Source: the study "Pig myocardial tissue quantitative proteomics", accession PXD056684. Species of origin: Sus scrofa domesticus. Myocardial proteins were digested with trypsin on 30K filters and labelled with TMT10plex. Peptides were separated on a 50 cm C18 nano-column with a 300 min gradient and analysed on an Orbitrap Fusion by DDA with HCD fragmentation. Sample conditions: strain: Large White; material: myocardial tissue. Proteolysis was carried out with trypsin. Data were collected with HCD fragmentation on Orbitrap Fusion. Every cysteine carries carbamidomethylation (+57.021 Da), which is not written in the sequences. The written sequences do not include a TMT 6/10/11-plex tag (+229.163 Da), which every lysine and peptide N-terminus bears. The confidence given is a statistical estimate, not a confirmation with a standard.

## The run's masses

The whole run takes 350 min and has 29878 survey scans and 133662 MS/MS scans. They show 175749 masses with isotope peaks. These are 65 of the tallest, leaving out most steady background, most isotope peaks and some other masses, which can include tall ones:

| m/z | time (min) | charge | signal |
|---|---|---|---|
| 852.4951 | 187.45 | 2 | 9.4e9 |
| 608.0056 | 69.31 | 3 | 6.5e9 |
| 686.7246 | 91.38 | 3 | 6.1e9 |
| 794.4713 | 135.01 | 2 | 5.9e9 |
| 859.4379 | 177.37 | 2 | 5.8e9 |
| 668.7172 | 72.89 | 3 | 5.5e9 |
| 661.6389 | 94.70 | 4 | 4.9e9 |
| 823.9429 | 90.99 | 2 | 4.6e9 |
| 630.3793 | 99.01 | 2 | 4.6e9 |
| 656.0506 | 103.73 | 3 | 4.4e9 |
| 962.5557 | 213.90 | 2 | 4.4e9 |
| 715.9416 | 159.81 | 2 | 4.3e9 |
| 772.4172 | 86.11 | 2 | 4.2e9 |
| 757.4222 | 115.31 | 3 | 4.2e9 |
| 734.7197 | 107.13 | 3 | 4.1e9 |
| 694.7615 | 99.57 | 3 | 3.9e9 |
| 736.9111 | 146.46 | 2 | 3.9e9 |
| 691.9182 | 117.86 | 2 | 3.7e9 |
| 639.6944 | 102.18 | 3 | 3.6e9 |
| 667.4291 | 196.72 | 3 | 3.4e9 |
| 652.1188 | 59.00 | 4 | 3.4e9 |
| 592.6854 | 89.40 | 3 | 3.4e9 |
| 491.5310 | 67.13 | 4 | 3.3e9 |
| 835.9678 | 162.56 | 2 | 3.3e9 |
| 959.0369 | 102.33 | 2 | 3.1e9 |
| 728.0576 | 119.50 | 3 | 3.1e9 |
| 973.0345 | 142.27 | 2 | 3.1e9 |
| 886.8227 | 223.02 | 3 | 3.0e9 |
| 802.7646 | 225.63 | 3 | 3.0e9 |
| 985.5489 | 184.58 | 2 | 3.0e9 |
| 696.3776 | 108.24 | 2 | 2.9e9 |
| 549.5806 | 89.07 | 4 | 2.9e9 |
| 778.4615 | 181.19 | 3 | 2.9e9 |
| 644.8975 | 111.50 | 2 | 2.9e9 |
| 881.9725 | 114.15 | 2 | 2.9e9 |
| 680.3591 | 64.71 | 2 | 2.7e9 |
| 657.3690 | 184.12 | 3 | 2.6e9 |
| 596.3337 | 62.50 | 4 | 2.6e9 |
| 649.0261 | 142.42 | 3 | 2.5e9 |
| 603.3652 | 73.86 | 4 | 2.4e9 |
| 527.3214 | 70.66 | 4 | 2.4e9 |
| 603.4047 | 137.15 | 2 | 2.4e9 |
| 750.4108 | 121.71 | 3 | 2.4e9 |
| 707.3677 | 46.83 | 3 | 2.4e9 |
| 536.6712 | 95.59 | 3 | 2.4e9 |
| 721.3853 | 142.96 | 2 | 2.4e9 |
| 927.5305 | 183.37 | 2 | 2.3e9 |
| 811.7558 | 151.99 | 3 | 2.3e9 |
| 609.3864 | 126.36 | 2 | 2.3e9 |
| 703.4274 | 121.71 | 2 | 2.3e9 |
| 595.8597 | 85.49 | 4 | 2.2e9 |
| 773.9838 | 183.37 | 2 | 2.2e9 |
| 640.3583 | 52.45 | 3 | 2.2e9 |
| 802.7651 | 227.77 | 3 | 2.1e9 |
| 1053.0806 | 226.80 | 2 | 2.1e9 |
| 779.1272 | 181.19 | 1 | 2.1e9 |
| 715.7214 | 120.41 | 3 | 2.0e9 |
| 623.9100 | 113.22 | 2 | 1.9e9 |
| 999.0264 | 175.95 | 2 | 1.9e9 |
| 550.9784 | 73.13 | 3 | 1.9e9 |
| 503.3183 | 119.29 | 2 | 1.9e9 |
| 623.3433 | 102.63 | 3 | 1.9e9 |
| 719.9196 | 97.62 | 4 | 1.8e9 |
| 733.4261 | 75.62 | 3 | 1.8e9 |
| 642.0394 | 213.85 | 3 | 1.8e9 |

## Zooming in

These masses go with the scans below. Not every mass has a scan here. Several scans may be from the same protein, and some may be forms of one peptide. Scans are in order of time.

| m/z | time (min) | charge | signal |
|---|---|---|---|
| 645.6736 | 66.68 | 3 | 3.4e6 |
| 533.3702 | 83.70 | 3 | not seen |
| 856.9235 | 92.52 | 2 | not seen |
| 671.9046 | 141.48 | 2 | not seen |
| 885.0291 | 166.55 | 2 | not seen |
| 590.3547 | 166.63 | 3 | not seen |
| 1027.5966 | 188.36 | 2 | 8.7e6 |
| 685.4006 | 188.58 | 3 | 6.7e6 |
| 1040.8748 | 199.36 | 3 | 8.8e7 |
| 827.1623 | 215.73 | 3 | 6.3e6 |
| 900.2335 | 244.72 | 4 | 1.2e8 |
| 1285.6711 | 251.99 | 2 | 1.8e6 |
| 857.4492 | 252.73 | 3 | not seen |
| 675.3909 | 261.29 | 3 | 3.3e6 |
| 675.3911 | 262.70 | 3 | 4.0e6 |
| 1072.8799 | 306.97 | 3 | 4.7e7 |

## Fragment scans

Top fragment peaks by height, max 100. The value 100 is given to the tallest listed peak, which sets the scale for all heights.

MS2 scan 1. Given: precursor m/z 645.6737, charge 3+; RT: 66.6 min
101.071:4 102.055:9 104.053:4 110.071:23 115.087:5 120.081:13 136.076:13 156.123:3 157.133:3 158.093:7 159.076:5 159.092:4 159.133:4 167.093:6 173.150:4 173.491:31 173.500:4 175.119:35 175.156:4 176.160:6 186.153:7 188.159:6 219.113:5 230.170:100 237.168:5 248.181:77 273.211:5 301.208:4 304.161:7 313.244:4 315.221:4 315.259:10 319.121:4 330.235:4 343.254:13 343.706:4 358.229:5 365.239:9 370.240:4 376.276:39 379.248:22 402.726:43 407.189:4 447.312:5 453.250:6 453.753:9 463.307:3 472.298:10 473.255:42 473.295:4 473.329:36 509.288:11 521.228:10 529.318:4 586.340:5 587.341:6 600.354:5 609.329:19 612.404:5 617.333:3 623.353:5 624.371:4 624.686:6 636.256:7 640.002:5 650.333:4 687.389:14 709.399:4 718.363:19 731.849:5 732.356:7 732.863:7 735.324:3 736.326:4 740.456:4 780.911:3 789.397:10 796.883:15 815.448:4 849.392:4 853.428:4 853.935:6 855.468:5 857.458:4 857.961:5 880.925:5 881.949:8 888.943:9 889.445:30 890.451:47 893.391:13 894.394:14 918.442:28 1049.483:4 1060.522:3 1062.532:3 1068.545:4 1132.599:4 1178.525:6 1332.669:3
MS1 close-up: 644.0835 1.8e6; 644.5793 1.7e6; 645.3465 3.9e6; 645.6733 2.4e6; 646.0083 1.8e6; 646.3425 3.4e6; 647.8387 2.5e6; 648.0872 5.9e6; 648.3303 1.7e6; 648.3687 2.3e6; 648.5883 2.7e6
Peaks accounted for: {"376.28": "y1 +K", "473.33": "y2 +P", "237.17": "y2++", "315.22": "y3++ +R", "379.25": "y4++ +Q", "509.29": "y6++ +ME", "609.33": "y8++ +AE", "1332.67": "y9 +D", "732.36": "y10++ +M", "796.88": "y11++ +E", "343.25": "b1 +I", "472.30": "b2 +E", "718.36": "b4 +MD", "789.40": "b5 +A", "918.44": "b6 +E", "1049.48": "b7 +M", "1178.53": "b8 +E", "731.85": "b10++ +QR", "612.40": "y3-NH3", "740.46": "y4-NH3", "315.26": "a1", "890.45": "a6", "640.00": "precursor-NH3+++", "101.07": "Q immonium", "102.06": "E immonium", "104.05": "M immonium", "230.17": "intact tag", "732.86": "y10++ 13C"}
Candidate: IEMDAEMEQRPK 99%

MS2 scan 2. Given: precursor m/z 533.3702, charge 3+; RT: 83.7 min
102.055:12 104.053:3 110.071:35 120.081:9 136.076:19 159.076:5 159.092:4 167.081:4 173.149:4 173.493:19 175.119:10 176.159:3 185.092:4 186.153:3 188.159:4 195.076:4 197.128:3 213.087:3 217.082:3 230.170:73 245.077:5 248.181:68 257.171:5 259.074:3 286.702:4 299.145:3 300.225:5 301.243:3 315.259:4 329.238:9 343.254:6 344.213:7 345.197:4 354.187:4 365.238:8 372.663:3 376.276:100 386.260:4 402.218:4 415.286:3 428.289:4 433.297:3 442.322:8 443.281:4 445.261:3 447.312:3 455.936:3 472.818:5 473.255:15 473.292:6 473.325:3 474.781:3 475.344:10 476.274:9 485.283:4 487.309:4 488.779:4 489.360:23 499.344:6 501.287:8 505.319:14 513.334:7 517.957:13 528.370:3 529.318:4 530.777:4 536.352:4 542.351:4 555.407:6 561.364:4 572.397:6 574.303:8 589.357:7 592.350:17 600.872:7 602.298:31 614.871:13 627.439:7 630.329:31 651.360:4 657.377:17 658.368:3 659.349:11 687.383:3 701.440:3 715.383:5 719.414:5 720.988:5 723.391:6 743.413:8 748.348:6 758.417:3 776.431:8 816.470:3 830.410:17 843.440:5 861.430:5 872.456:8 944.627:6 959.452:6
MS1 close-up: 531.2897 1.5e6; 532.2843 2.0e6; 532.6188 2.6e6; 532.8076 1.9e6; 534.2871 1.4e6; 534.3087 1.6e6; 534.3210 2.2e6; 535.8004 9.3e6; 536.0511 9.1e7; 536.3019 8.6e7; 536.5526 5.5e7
Peaks accounted for: {"376.28": "y1 +K", "944.63": "y4 +PNK", "472.82": "y4++", "343.25": "b1 +I", "442.32": "b2 +V", "555.41": "b3 +L", "315.26": "a1", "230.17": "intact tag"}
Candidate: IVLVPNKK 90%

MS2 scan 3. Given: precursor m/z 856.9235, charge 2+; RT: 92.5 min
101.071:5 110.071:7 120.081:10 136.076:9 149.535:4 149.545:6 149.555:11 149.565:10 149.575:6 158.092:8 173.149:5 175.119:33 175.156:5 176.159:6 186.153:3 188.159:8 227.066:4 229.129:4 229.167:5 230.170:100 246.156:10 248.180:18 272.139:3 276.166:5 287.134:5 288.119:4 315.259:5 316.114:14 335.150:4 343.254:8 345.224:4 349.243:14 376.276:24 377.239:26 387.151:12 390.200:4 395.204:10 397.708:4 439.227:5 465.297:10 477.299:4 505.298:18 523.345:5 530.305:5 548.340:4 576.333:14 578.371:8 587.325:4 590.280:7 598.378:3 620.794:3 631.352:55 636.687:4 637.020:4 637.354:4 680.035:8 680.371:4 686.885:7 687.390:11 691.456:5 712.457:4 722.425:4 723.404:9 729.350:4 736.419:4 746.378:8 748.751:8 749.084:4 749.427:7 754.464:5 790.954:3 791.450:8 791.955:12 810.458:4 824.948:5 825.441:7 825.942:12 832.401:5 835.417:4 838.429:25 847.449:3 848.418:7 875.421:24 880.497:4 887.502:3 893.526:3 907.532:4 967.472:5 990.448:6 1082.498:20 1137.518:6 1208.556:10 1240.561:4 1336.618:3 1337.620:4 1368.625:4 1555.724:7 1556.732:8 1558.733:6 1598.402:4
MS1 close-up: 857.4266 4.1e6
Peaks accounted for: {"175.12": "y1 +R", "246.16": "y2 +A", "345.22": "y3 +V", "530.31": "y5 +GQ", "631.35": "y6 +T", "746.38": "y7 +D", "875.42": "y8 +E", "990.45": "y9 +D", "1137.52": "y10 +F", "1208.56": "y11 +A", "1336.62": "y12 +Q", "377.24": "b1 +F", "505.30": "b2 +Q", "576.33": "b3 +A", "723.40": "b4 +F", "838.43": "b5 +D", "967.47": "b6 +E", "1082.50": "b7 +D", "1240.56": "b9 +TG", "1368.63": "b10 +Q", "158.09": "y1-NH3", "229.13": "y2-NH3", "729.35": "y7-NH3", "349.24": "a1", "477.30": "a2", "548.34": "a3", "848.42": "precursor-NH3++", "287.13": "internal TGQ", "101.07": "Q immonium", "120.08": "F immonium", "230.17": "intact tag", "1337.62": "y12 13C"}
Candidate: FQAFDEDTGQVAR 99%

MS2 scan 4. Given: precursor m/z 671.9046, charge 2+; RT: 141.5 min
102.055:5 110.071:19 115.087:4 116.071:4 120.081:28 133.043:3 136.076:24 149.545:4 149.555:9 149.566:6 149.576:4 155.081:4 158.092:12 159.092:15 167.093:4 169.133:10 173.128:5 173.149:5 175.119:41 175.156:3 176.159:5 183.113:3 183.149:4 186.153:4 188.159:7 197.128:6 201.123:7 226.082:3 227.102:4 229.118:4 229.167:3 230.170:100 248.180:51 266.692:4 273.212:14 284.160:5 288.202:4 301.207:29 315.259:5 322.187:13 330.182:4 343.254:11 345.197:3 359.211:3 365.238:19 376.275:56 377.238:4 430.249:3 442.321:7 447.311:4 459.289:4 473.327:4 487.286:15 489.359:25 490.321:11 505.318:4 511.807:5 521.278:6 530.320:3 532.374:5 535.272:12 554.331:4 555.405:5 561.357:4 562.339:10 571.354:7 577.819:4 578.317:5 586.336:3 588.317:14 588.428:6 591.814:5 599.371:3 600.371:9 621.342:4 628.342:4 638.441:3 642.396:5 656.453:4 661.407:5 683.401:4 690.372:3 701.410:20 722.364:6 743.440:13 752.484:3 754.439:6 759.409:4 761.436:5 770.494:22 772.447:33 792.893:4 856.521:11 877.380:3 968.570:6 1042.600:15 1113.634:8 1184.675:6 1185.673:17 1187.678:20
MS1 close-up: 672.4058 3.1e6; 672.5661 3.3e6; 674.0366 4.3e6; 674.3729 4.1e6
Peaks accounted for: {"175.12": "y1 +R", "288.20": "y2 +L", "571.35": "y5 +PVS", "642.40": "y6 +A", "743.44": "y7 +T", "856.52": "y8 +I", "1042.60": "y9 +W", "301.21": "b1 +A", "487.29": "b2 +W", "600.37": "b3 +I", "701.41": "b4 +T", "772.45": "b5 +A", "968.57": "b7 +PV", "158.09": "y1-NH3", "554.33": "y5-NH3", "683.40": "b4-H2O", "754.44": "b5-H2O", "273.21": "a1", "459.29": "a2", "284.16": "internal PVS", "159.09": "W immonium", "230.17": "intact tag"}
Candidate: AWITAPVSLR 99%

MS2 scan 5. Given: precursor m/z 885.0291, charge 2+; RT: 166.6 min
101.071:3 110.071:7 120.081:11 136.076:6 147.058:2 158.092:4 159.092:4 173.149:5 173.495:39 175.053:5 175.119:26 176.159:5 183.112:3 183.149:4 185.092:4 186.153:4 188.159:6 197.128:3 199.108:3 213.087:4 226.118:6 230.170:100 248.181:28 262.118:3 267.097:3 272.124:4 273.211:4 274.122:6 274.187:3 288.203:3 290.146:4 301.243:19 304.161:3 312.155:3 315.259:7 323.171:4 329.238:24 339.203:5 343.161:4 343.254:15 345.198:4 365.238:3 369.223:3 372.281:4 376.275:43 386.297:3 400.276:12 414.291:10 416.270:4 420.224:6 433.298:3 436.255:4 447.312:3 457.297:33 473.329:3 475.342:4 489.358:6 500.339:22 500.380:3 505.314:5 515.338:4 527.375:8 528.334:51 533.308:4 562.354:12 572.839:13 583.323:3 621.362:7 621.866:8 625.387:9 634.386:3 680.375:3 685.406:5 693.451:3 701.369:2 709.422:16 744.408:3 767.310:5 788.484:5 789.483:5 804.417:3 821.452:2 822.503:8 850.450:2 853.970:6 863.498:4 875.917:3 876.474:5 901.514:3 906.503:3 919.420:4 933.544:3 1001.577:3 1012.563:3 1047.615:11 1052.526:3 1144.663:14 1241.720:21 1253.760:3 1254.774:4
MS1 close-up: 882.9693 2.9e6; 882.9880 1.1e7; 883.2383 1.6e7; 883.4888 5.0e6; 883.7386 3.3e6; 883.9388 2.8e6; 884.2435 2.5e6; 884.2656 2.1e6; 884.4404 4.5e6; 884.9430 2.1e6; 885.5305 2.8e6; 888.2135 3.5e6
Peaks accounted for: {"376.28": "y1 +K", "562.35": "y2 +W", "709.42": "y3 +F", "822.50": "y4 +I", "1047.62": "y6 +PQ", "1144.66": "y7 +P", "572.84": "y7++", "1241.72": "y8 +P", "621.36": "y8++", "329.24": "b1 +V", "400.28": "b2 +A", "457.30": "b3 +G", "528.33": "b4 +A", "625.39": "b5 +P", "933.54": "y5-NH3", "301.24": "a1", "372.28": "a2", "500.34": "a4", "226.12": "internal GAP", "323.17": "internal PPQ", "339.20": "internal PQI", "420.22": "internal PPPQ", "436.26": "internal PPQI", "533.31": "internal PPPQI", "583.32": "internal PPQIF", "680.38": "internal PPPQIF", "101.07": "Q immonium", "120.08": "F immonium", "159.09": "W immonium", "230.17": "intact tag", "621.87": "y8++ 13C"}
Candidate: VAGAPPPQIFWK 99%

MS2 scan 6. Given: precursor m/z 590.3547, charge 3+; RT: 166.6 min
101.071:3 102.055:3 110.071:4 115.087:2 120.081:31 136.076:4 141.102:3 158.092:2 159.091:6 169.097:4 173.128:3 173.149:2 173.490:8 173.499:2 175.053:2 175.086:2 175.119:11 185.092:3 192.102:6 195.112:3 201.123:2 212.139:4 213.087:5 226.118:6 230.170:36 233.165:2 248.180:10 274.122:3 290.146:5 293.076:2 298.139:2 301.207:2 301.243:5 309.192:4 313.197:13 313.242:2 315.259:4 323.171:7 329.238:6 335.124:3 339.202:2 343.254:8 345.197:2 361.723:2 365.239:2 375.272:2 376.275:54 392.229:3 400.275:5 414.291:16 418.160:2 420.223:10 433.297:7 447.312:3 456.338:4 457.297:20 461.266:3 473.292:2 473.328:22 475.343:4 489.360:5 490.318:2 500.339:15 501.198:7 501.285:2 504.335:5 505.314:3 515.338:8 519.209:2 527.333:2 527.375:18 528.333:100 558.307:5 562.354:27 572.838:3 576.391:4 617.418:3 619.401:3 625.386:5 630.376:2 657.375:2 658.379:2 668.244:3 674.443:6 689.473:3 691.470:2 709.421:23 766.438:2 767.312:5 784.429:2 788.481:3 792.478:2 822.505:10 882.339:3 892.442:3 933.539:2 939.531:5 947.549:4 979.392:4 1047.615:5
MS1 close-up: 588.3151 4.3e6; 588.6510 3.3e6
Same neutral mass as scan 5, at another charge and at about the same time. Shared peaks include that scan's b4, b5, y1, y2, y3, y4, y6 and y7++.
Peaks accounted for: {"376.28": "y1 +K", "562.35": "y2 +W", "709.42": "y3 +F", "822.51": "y4 +I", "1047.62": "y6 +PQ", "572.84": "y7++ +P", "329.24": "b1 +V", "400.28": "b2 +A", "457.30": "b3 +G", "528.33": "b4 +A", "625.39": "b5 +P", "947.55": "b8 +PPQ", "933.54": "y5-NH3", "301.24": "a1", "500.34": "a4", "141.10": "internal AP-CO", "169.10": "internal AP", "195.11": "internal PP", "226.12": "internal PQ", "323.17": "internal PPQ", "339.20": "internal PQI", "420.22": "internal PPPQ", "101.07": "Q immonium", "120.08": "F immonium", "159.09": "W immonium", "230.17": "intact tag"}
Candidate: VAGAPPPQIFWK 99%

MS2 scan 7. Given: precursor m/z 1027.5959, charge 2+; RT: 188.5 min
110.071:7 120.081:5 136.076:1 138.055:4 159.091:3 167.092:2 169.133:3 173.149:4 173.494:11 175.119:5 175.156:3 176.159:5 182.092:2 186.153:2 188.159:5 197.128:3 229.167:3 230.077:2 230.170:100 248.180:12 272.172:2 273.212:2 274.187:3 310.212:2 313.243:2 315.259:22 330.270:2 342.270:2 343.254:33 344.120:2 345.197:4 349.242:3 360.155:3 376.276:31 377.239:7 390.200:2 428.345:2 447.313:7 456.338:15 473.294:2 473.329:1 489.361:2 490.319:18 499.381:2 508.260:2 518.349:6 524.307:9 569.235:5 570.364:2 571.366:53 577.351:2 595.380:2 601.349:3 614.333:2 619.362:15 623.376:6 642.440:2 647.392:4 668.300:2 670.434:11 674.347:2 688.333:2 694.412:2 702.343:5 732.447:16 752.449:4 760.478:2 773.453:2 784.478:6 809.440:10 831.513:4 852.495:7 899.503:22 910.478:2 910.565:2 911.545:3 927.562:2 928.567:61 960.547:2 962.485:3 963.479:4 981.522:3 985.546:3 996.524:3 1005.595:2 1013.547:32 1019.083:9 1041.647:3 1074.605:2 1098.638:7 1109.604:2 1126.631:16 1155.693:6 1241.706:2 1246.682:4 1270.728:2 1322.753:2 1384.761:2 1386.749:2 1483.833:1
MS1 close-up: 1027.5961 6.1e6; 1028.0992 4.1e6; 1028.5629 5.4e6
Peaks accounted for: {"376.28": "y1 +K", "490.32": "y2 +N", "619.36": "y3 +E", "732.45": "y4 +I", "831.51": "y5 +V", "928.57": "y6 +P", "1041.65": "y7 +I", "1155.69": "y8 +N", "1270.73": "y9 +D", "1384.76": "y10 +N", "1483.83": "y11 +V", "343.25": "b1 +I", "456.34": "b2 +L", "571.37": "b3 +D", "670.43": "b4 +V", "784.48": "b5 +N", "899.50": "b6 +D", "1013.55": "b7 +N", "1126.63": "b8 +I", "1322.75": "b10 +PV", "473.29": "y2-NH3", "601.35": "y3-H2O", "911.55": "y6-NH3", "996.52": "b7-NH3", "1109.60": "b8-NH3", "315.26": "a1", "428.35": "a2", "642.44": "a4", "985.55": "a7", "1098.64": "a8", "1019.08": "precursor-NH3++", "169.13": "internal PV-CO", "197.13": "internal PV", "230.08": "internal ND", "310.21": "internal IPV", "344.12": "internal NDN", "230.17": "intact tag"}
Candidate: ILDVNDNIPVIENK 99%

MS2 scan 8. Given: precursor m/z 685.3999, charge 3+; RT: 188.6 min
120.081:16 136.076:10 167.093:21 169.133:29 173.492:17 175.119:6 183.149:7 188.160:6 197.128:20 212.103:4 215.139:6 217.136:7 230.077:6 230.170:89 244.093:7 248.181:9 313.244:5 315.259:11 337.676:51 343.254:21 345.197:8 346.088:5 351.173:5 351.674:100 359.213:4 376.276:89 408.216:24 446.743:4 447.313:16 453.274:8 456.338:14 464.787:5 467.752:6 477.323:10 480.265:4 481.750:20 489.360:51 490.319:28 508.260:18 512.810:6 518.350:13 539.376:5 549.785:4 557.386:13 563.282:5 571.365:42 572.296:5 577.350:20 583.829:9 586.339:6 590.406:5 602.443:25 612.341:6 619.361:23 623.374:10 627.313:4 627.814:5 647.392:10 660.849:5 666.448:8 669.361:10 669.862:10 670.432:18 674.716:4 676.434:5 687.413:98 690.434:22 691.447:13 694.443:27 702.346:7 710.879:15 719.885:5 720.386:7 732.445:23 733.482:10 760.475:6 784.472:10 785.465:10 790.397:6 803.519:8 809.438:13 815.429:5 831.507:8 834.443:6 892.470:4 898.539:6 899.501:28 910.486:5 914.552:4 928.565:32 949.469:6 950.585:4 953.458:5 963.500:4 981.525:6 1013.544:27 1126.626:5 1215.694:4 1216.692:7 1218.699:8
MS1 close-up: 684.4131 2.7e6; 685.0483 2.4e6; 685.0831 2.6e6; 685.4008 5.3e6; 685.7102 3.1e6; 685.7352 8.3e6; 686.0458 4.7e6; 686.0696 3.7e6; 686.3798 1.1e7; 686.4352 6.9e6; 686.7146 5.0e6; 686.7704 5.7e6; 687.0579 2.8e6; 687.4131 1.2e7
The same neutral mass as scan 7, at another charge and at about the same time. The peaks in common include scan 7's b7, b8, y1, y2, y3, y4, y5 and y6.
Peaks accounted for: {"376.28": "y1 +K", "490.32": "y2 +N", "619.36": "y3 +E", "732.45": "y4 +I", "831.51": "y5 +V", "928.57": "y6 +P", "464.79": "y6++", "343.25": "b1 +I", "456.34": "b2 +L", "571.37": "b3 +D", "670.43": "b4 +V", "784.47": "b5 +N", "899.50": "b6 +D", "1013.54": "b7 +N", "1126.63": "b8 +I", "512.81": "y7-NH3++", "315.26": "a1", "230.17": "intact tag"}
Candidate: ILDVNDNIPVIENK 99%
Another precursor seems to contribute: IITHPNFNGNTLDNDIMLIK/4 at m/z 686.13, with y2 489.36, b3 557.39, y3 602.44, b4 694.44, y4 733.48

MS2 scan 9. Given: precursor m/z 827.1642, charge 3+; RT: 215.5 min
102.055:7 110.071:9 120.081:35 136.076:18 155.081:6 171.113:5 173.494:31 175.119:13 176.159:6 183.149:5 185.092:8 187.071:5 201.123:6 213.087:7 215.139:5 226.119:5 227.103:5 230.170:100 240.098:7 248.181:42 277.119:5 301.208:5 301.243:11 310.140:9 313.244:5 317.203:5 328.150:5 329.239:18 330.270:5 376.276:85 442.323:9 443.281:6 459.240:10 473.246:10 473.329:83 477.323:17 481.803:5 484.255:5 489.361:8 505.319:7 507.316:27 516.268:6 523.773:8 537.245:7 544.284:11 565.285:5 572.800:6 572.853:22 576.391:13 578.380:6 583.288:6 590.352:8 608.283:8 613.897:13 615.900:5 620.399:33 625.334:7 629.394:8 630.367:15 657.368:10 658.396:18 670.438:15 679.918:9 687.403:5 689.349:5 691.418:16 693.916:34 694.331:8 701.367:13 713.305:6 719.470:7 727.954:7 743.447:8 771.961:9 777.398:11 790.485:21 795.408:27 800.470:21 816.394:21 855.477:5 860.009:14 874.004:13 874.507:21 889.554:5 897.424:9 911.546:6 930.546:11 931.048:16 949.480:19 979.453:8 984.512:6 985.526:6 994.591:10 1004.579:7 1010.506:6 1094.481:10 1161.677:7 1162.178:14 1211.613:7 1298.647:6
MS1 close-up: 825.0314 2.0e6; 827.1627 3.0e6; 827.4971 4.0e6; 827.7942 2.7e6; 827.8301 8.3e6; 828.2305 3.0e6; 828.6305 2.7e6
Peaks accounted for: {"376.28": "y1 +K", "473.33": "y2 +P", "620.40": "y3 +F", "994.59": "y7", "911.55": "y12++", "329.24": "b1 +V", "442.32": "b2 +I", "658.40": "b4 +TD", "572.85": "b6++ +KE", "629.39": "b7++ +I", "693.92": "b8++ +E", "743.45": "b9++ +V", "771.96": "b10++ +G", "800.47": "b11++ +G", "874.00": "b12++ +F", "930.55": "b13++ +L", "301.24": "a1", "102.06": "E immonium", "120.08": "F immonium", "230.17": "intact tag", "874.51": "b12++ 13C", "931.05": "b13++ 13C"}
Candidate: VITDKEIEVGGFLFPK 99%
Another precursor seems to contribute: DTFTTPGPPYALTVVDVTK/3 at m/z 827.46, with y2 477.32, y3 576.39, y4 691.42, y5 790.49, b5 795.41, y6 889.55, b7 949.48

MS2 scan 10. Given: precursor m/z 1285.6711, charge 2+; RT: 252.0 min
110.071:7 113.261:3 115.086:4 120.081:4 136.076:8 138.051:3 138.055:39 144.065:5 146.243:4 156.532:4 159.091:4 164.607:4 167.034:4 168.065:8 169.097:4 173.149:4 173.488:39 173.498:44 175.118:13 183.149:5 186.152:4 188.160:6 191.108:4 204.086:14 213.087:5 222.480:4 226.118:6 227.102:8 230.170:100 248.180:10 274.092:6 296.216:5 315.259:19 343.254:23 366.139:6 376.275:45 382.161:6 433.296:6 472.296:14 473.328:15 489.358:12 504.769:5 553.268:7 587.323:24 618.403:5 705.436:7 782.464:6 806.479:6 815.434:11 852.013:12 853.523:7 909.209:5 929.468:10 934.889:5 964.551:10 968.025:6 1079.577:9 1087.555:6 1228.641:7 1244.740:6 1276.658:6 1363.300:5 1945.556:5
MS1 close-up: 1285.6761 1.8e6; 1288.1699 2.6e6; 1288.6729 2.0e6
Peaks accounted for: {"376.28": "y1 +K", "489.36": "y2 +I", "618.40": "y3 +E", "705.44": "y4 +S", "806.48": "y5 +T", "964.55": "y7 +SA", "1079.58": "y8 +D", "343.25": "b1 +L", "472.30": "b2 +E", "587.32": "b3 +D", "815.43": "b5 +ID", "929.47": "b6 +N", "1228.64": "b8 +WI", "315.26": "a1", "1276.66": "precursor-NH3++", "136.08": "Y immonium", "159.09": "W immonium", "230.17": "intact tag"}
Candidate: LEDIDNWIYVDSATSEIK at M+1 99%

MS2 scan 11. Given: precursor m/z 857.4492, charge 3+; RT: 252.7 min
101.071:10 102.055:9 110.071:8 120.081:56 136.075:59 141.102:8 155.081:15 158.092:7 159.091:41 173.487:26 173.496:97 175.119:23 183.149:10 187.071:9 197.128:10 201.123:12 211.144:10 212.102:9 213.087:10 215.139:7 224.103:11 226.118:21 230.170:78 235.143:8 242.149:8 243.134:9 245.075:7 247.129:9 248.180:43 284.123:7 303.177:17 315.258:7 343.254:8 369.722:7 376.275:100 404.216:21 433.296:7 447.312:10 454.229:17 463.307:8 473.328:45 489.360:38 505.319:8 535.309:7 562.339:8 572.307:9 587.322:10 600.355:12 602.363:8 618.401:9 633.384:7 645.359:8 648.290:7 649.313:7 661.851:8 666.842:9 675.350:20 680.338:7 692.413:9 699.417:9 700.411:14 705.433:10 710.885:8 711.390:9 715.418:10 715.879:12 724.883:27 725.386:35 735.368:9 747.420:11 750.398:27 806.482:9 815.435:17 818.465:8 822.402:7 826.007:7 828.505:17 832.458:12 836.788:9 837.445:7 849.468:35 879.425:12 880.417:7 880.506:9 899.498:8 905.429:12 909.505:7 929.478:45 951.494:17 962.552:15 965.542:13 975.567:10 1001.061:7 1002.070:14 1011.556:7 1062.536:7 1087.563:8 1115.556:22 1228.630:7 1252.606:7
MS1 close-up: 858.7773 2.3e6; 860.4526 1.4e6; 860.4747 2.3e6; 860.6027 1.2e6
Peaks accounted for: {"376.28": "y1 +K", "489.36": "y2 +I", "618.40": "y3 +E", "705.43": "y4 +S", "806.48": "y5 +T", "343.25": "b1 +L", "587.32": "b3 +ED", "700.41": "b4 +I", "815.44": "b5 +D", "929.48": "b6 +N", "1115.56": "b7 +W", "1228.63": "b8 +I", "315.26": "a1", "1087.56": "a7", "102.06": "E immonium", "136.08": "Y immonium", "159.09": "W immonium", "230.17": "intact tag"}
Candidate: LEDIDNWIYVDSATSEIK at M+1 99%

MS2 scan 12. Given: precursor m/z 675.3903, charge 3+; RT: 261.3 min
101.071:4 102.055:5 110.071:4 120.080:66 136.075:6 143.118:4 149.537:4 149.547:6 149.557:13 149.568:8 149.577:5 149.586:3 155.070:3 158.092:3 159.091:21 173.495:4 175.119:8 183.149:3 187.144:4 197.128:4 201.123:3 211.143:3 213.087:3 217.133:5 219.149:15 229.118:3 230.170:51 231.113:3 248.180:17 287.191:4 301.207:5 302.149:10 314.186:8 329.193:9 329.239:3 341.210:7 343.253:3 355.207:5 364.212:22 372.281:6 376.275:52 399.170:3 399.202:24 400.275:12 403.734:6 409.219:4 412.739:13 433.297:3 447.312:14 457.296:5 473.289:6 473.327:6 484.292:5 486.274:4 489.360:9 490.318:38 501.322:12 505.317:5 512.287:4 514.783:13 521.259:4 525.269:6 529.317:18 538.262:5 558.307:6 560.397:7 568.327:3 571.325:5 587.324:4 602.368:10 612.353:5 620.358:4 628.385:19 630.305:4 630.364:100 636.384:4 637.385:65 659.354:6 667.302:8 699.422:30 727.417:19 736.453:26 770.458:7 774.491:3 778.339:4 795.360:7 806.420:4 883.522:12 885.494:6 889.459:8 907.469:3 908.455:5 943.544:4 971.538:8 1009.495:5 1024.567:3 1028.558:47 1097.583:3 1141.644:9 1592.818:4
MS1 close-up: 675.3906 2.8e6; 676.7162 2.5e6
Peaks accounted for: {"376.28": "y1 +K", "490.32": "y2 +N", "637.39": "y3 +F", "736.45": "y4 +V", "883.52": "y5 +F", "287.19": "b1 +G", "400.28": "b2 +I", "501.32": "b3 +T", "630.36": "b4 +E", "727.42": "b5 +P", "971.54": "b7 +PF", "1028.56": "b8 +G", "1141.64": "b9 +L", "473.29": "y2-NH3", "620.36": "y3-NH3", "612.35": "b4-H2O", "372.28": "a2", "473.33": "a3", "602.37": "a4", "699.42": "a5", "943.54": "a7", "302.15": "internal PFG", "399.20": "internal PPFG", "512.29": "internal PPFGL", "659.35": "internal PPFGLF", "102.06": "E immonium", "120.08": "F immonium", "230.17": "intact tag"}
Candidate: GITEPPFGLFVFNK 99%

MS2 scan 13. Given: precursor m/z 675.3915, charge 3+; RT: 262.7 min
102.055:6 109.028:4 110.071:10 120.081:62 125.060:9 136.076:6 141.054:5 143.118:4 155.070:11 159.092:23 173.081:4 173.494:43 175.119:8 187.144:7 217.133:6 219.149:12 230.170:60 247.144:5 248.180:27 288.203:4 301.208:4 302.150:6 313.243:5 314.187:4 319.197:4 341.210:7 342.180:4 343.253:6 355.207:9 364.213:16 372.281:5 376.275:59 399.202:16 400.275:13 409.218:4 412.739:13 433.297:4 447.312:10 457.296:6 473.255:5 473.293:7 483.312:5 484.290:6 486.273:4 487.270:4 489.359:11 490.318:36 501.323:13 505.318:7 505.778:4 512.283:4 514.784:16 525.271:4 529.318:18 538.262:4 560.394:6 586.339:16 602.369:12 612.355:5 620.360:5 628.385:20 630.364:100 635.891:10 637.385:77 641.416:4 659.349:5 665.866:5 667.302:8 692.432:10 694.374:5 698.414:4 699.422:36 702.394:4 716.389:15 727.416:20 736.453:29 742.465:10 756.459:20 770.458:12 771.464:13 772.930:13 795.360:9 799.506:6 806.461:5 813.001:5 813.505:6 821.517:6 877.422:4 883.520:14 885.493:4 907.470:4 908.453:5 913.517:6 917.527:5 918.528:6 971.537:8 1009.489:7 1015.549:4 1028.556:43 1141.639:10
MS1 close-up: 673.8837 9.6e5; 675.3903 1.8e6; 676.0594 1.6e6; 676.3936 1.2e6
Same precursor as scan 12. The peaks in common include scan 12's b7, b8, b9, y1, y2, y3, y4 and y5.
Peaks accounted for: {"376.28": "y1 +K", "490.32": "y2 +N", "637.39": "y3 +F", "319.20": "y3++", "736.45": "y4 +V", "883.52": "y5 +F", "400.28": "b2 +GI", "501.32": "b3 +T", "630.36": "b4 +E", "727.42": "b5 +P", "971.54": "b7 +PF", "1028.56": "b8 +G", "1141.64": "b9 +L", "473.29": "y2-NH3", "620.36": "y3-NH3", "483.31": "b3-H2O", "612.36": "b4-H2O", "806.46": "b6-H2O", "372.28": "a2", "602.37": "a4", "699.42": "a5", "219.15": "internal FV-CO", "247.14": "internal FV", "302.15": "internal PFG", "342.18": "internal PPF", "399.20": "internal PPFG", "512.28": "internal PPFGL", "659.35": "internal PPFGLF", "102.06": "E immonium", "120.08": "F immonium", "230.17": "intact tag"}
Candidate: GITEPPFGLFVFNK 99%

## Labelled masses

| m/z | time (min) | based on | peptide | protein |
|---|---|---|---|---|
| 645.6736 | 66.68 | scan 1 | IEMDAEMEQRPK | Cadherin domain-containing protein (A0A8D0QMC6) |
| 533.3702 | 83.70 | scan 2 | IVLVPNKK | CYP27A1 |
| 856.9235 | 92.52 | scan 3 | FQAFDEDTGQVAR | Cadherin domain-containing protein (A0A8D0QMC6) |
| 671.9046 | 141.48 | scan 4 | AWITAPVSLR | Cadherin domain-containing protein (A0A8D0QMC6) |
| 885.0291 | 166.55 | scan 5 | VAGAPPPQIFWK | Palladin (A0A8D1TUU9) |
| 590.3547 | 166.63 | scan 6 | VAGAPPPQIFWK | Palladin (A0A8D1TUU9) |
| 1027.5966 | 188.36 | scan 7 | ILDVNDNIPVIENK | Cadherin domain-containing protein (A0A8D0QMC6) |
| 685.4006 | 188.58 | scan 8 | ILDVNDNIPVIENK | Cadherin domain-containing protein (A0A8D0QMC6) |
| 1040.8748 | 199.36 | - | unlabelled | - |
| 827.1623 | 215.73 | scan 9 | VITDKEIEVGGFLFPK | CYP27A1 |
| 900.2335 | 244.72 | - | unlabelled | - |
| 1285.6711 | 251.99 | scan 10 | LEDIDNWIYVDSATSEIK at M+1 | Cadherin domain-containing protein (A0A8D0QMC6) |
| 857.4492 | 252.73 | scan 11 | LEDIDNWIYVDSATSEIK at M+1 | Cadherin domain-containing protein (A0A8D0QMC6) |
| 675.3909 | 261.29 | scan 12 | GITEPPFGLFVFNK | Cadherin domain-containing protein (A0A8D0QMC6) |
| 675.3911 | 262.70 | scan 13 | GITEPPFGLFVFNK | Cadherin domain-containing protein (A0A8D0QMC6) |
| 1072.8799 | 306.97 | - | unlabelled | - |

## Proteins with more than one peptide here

- Scans 1, 3, 4, 7, 8, 10, 11, 12 and 13: 6 peptides of Cadherin domain-containing protein (A0A8D0QMC6). These scans cover residues 48-57, 99-112, 268-281, 419-431, 437-454 and 854-865 of its 1127 residues.
- Scans 2 and 9: 2 peptides of Cytochrome P450 family 27 subfamily A member 1 (CYP27A1, I3LAB7). These scans cover residues 411-426 and 564-571 of its 581 residues.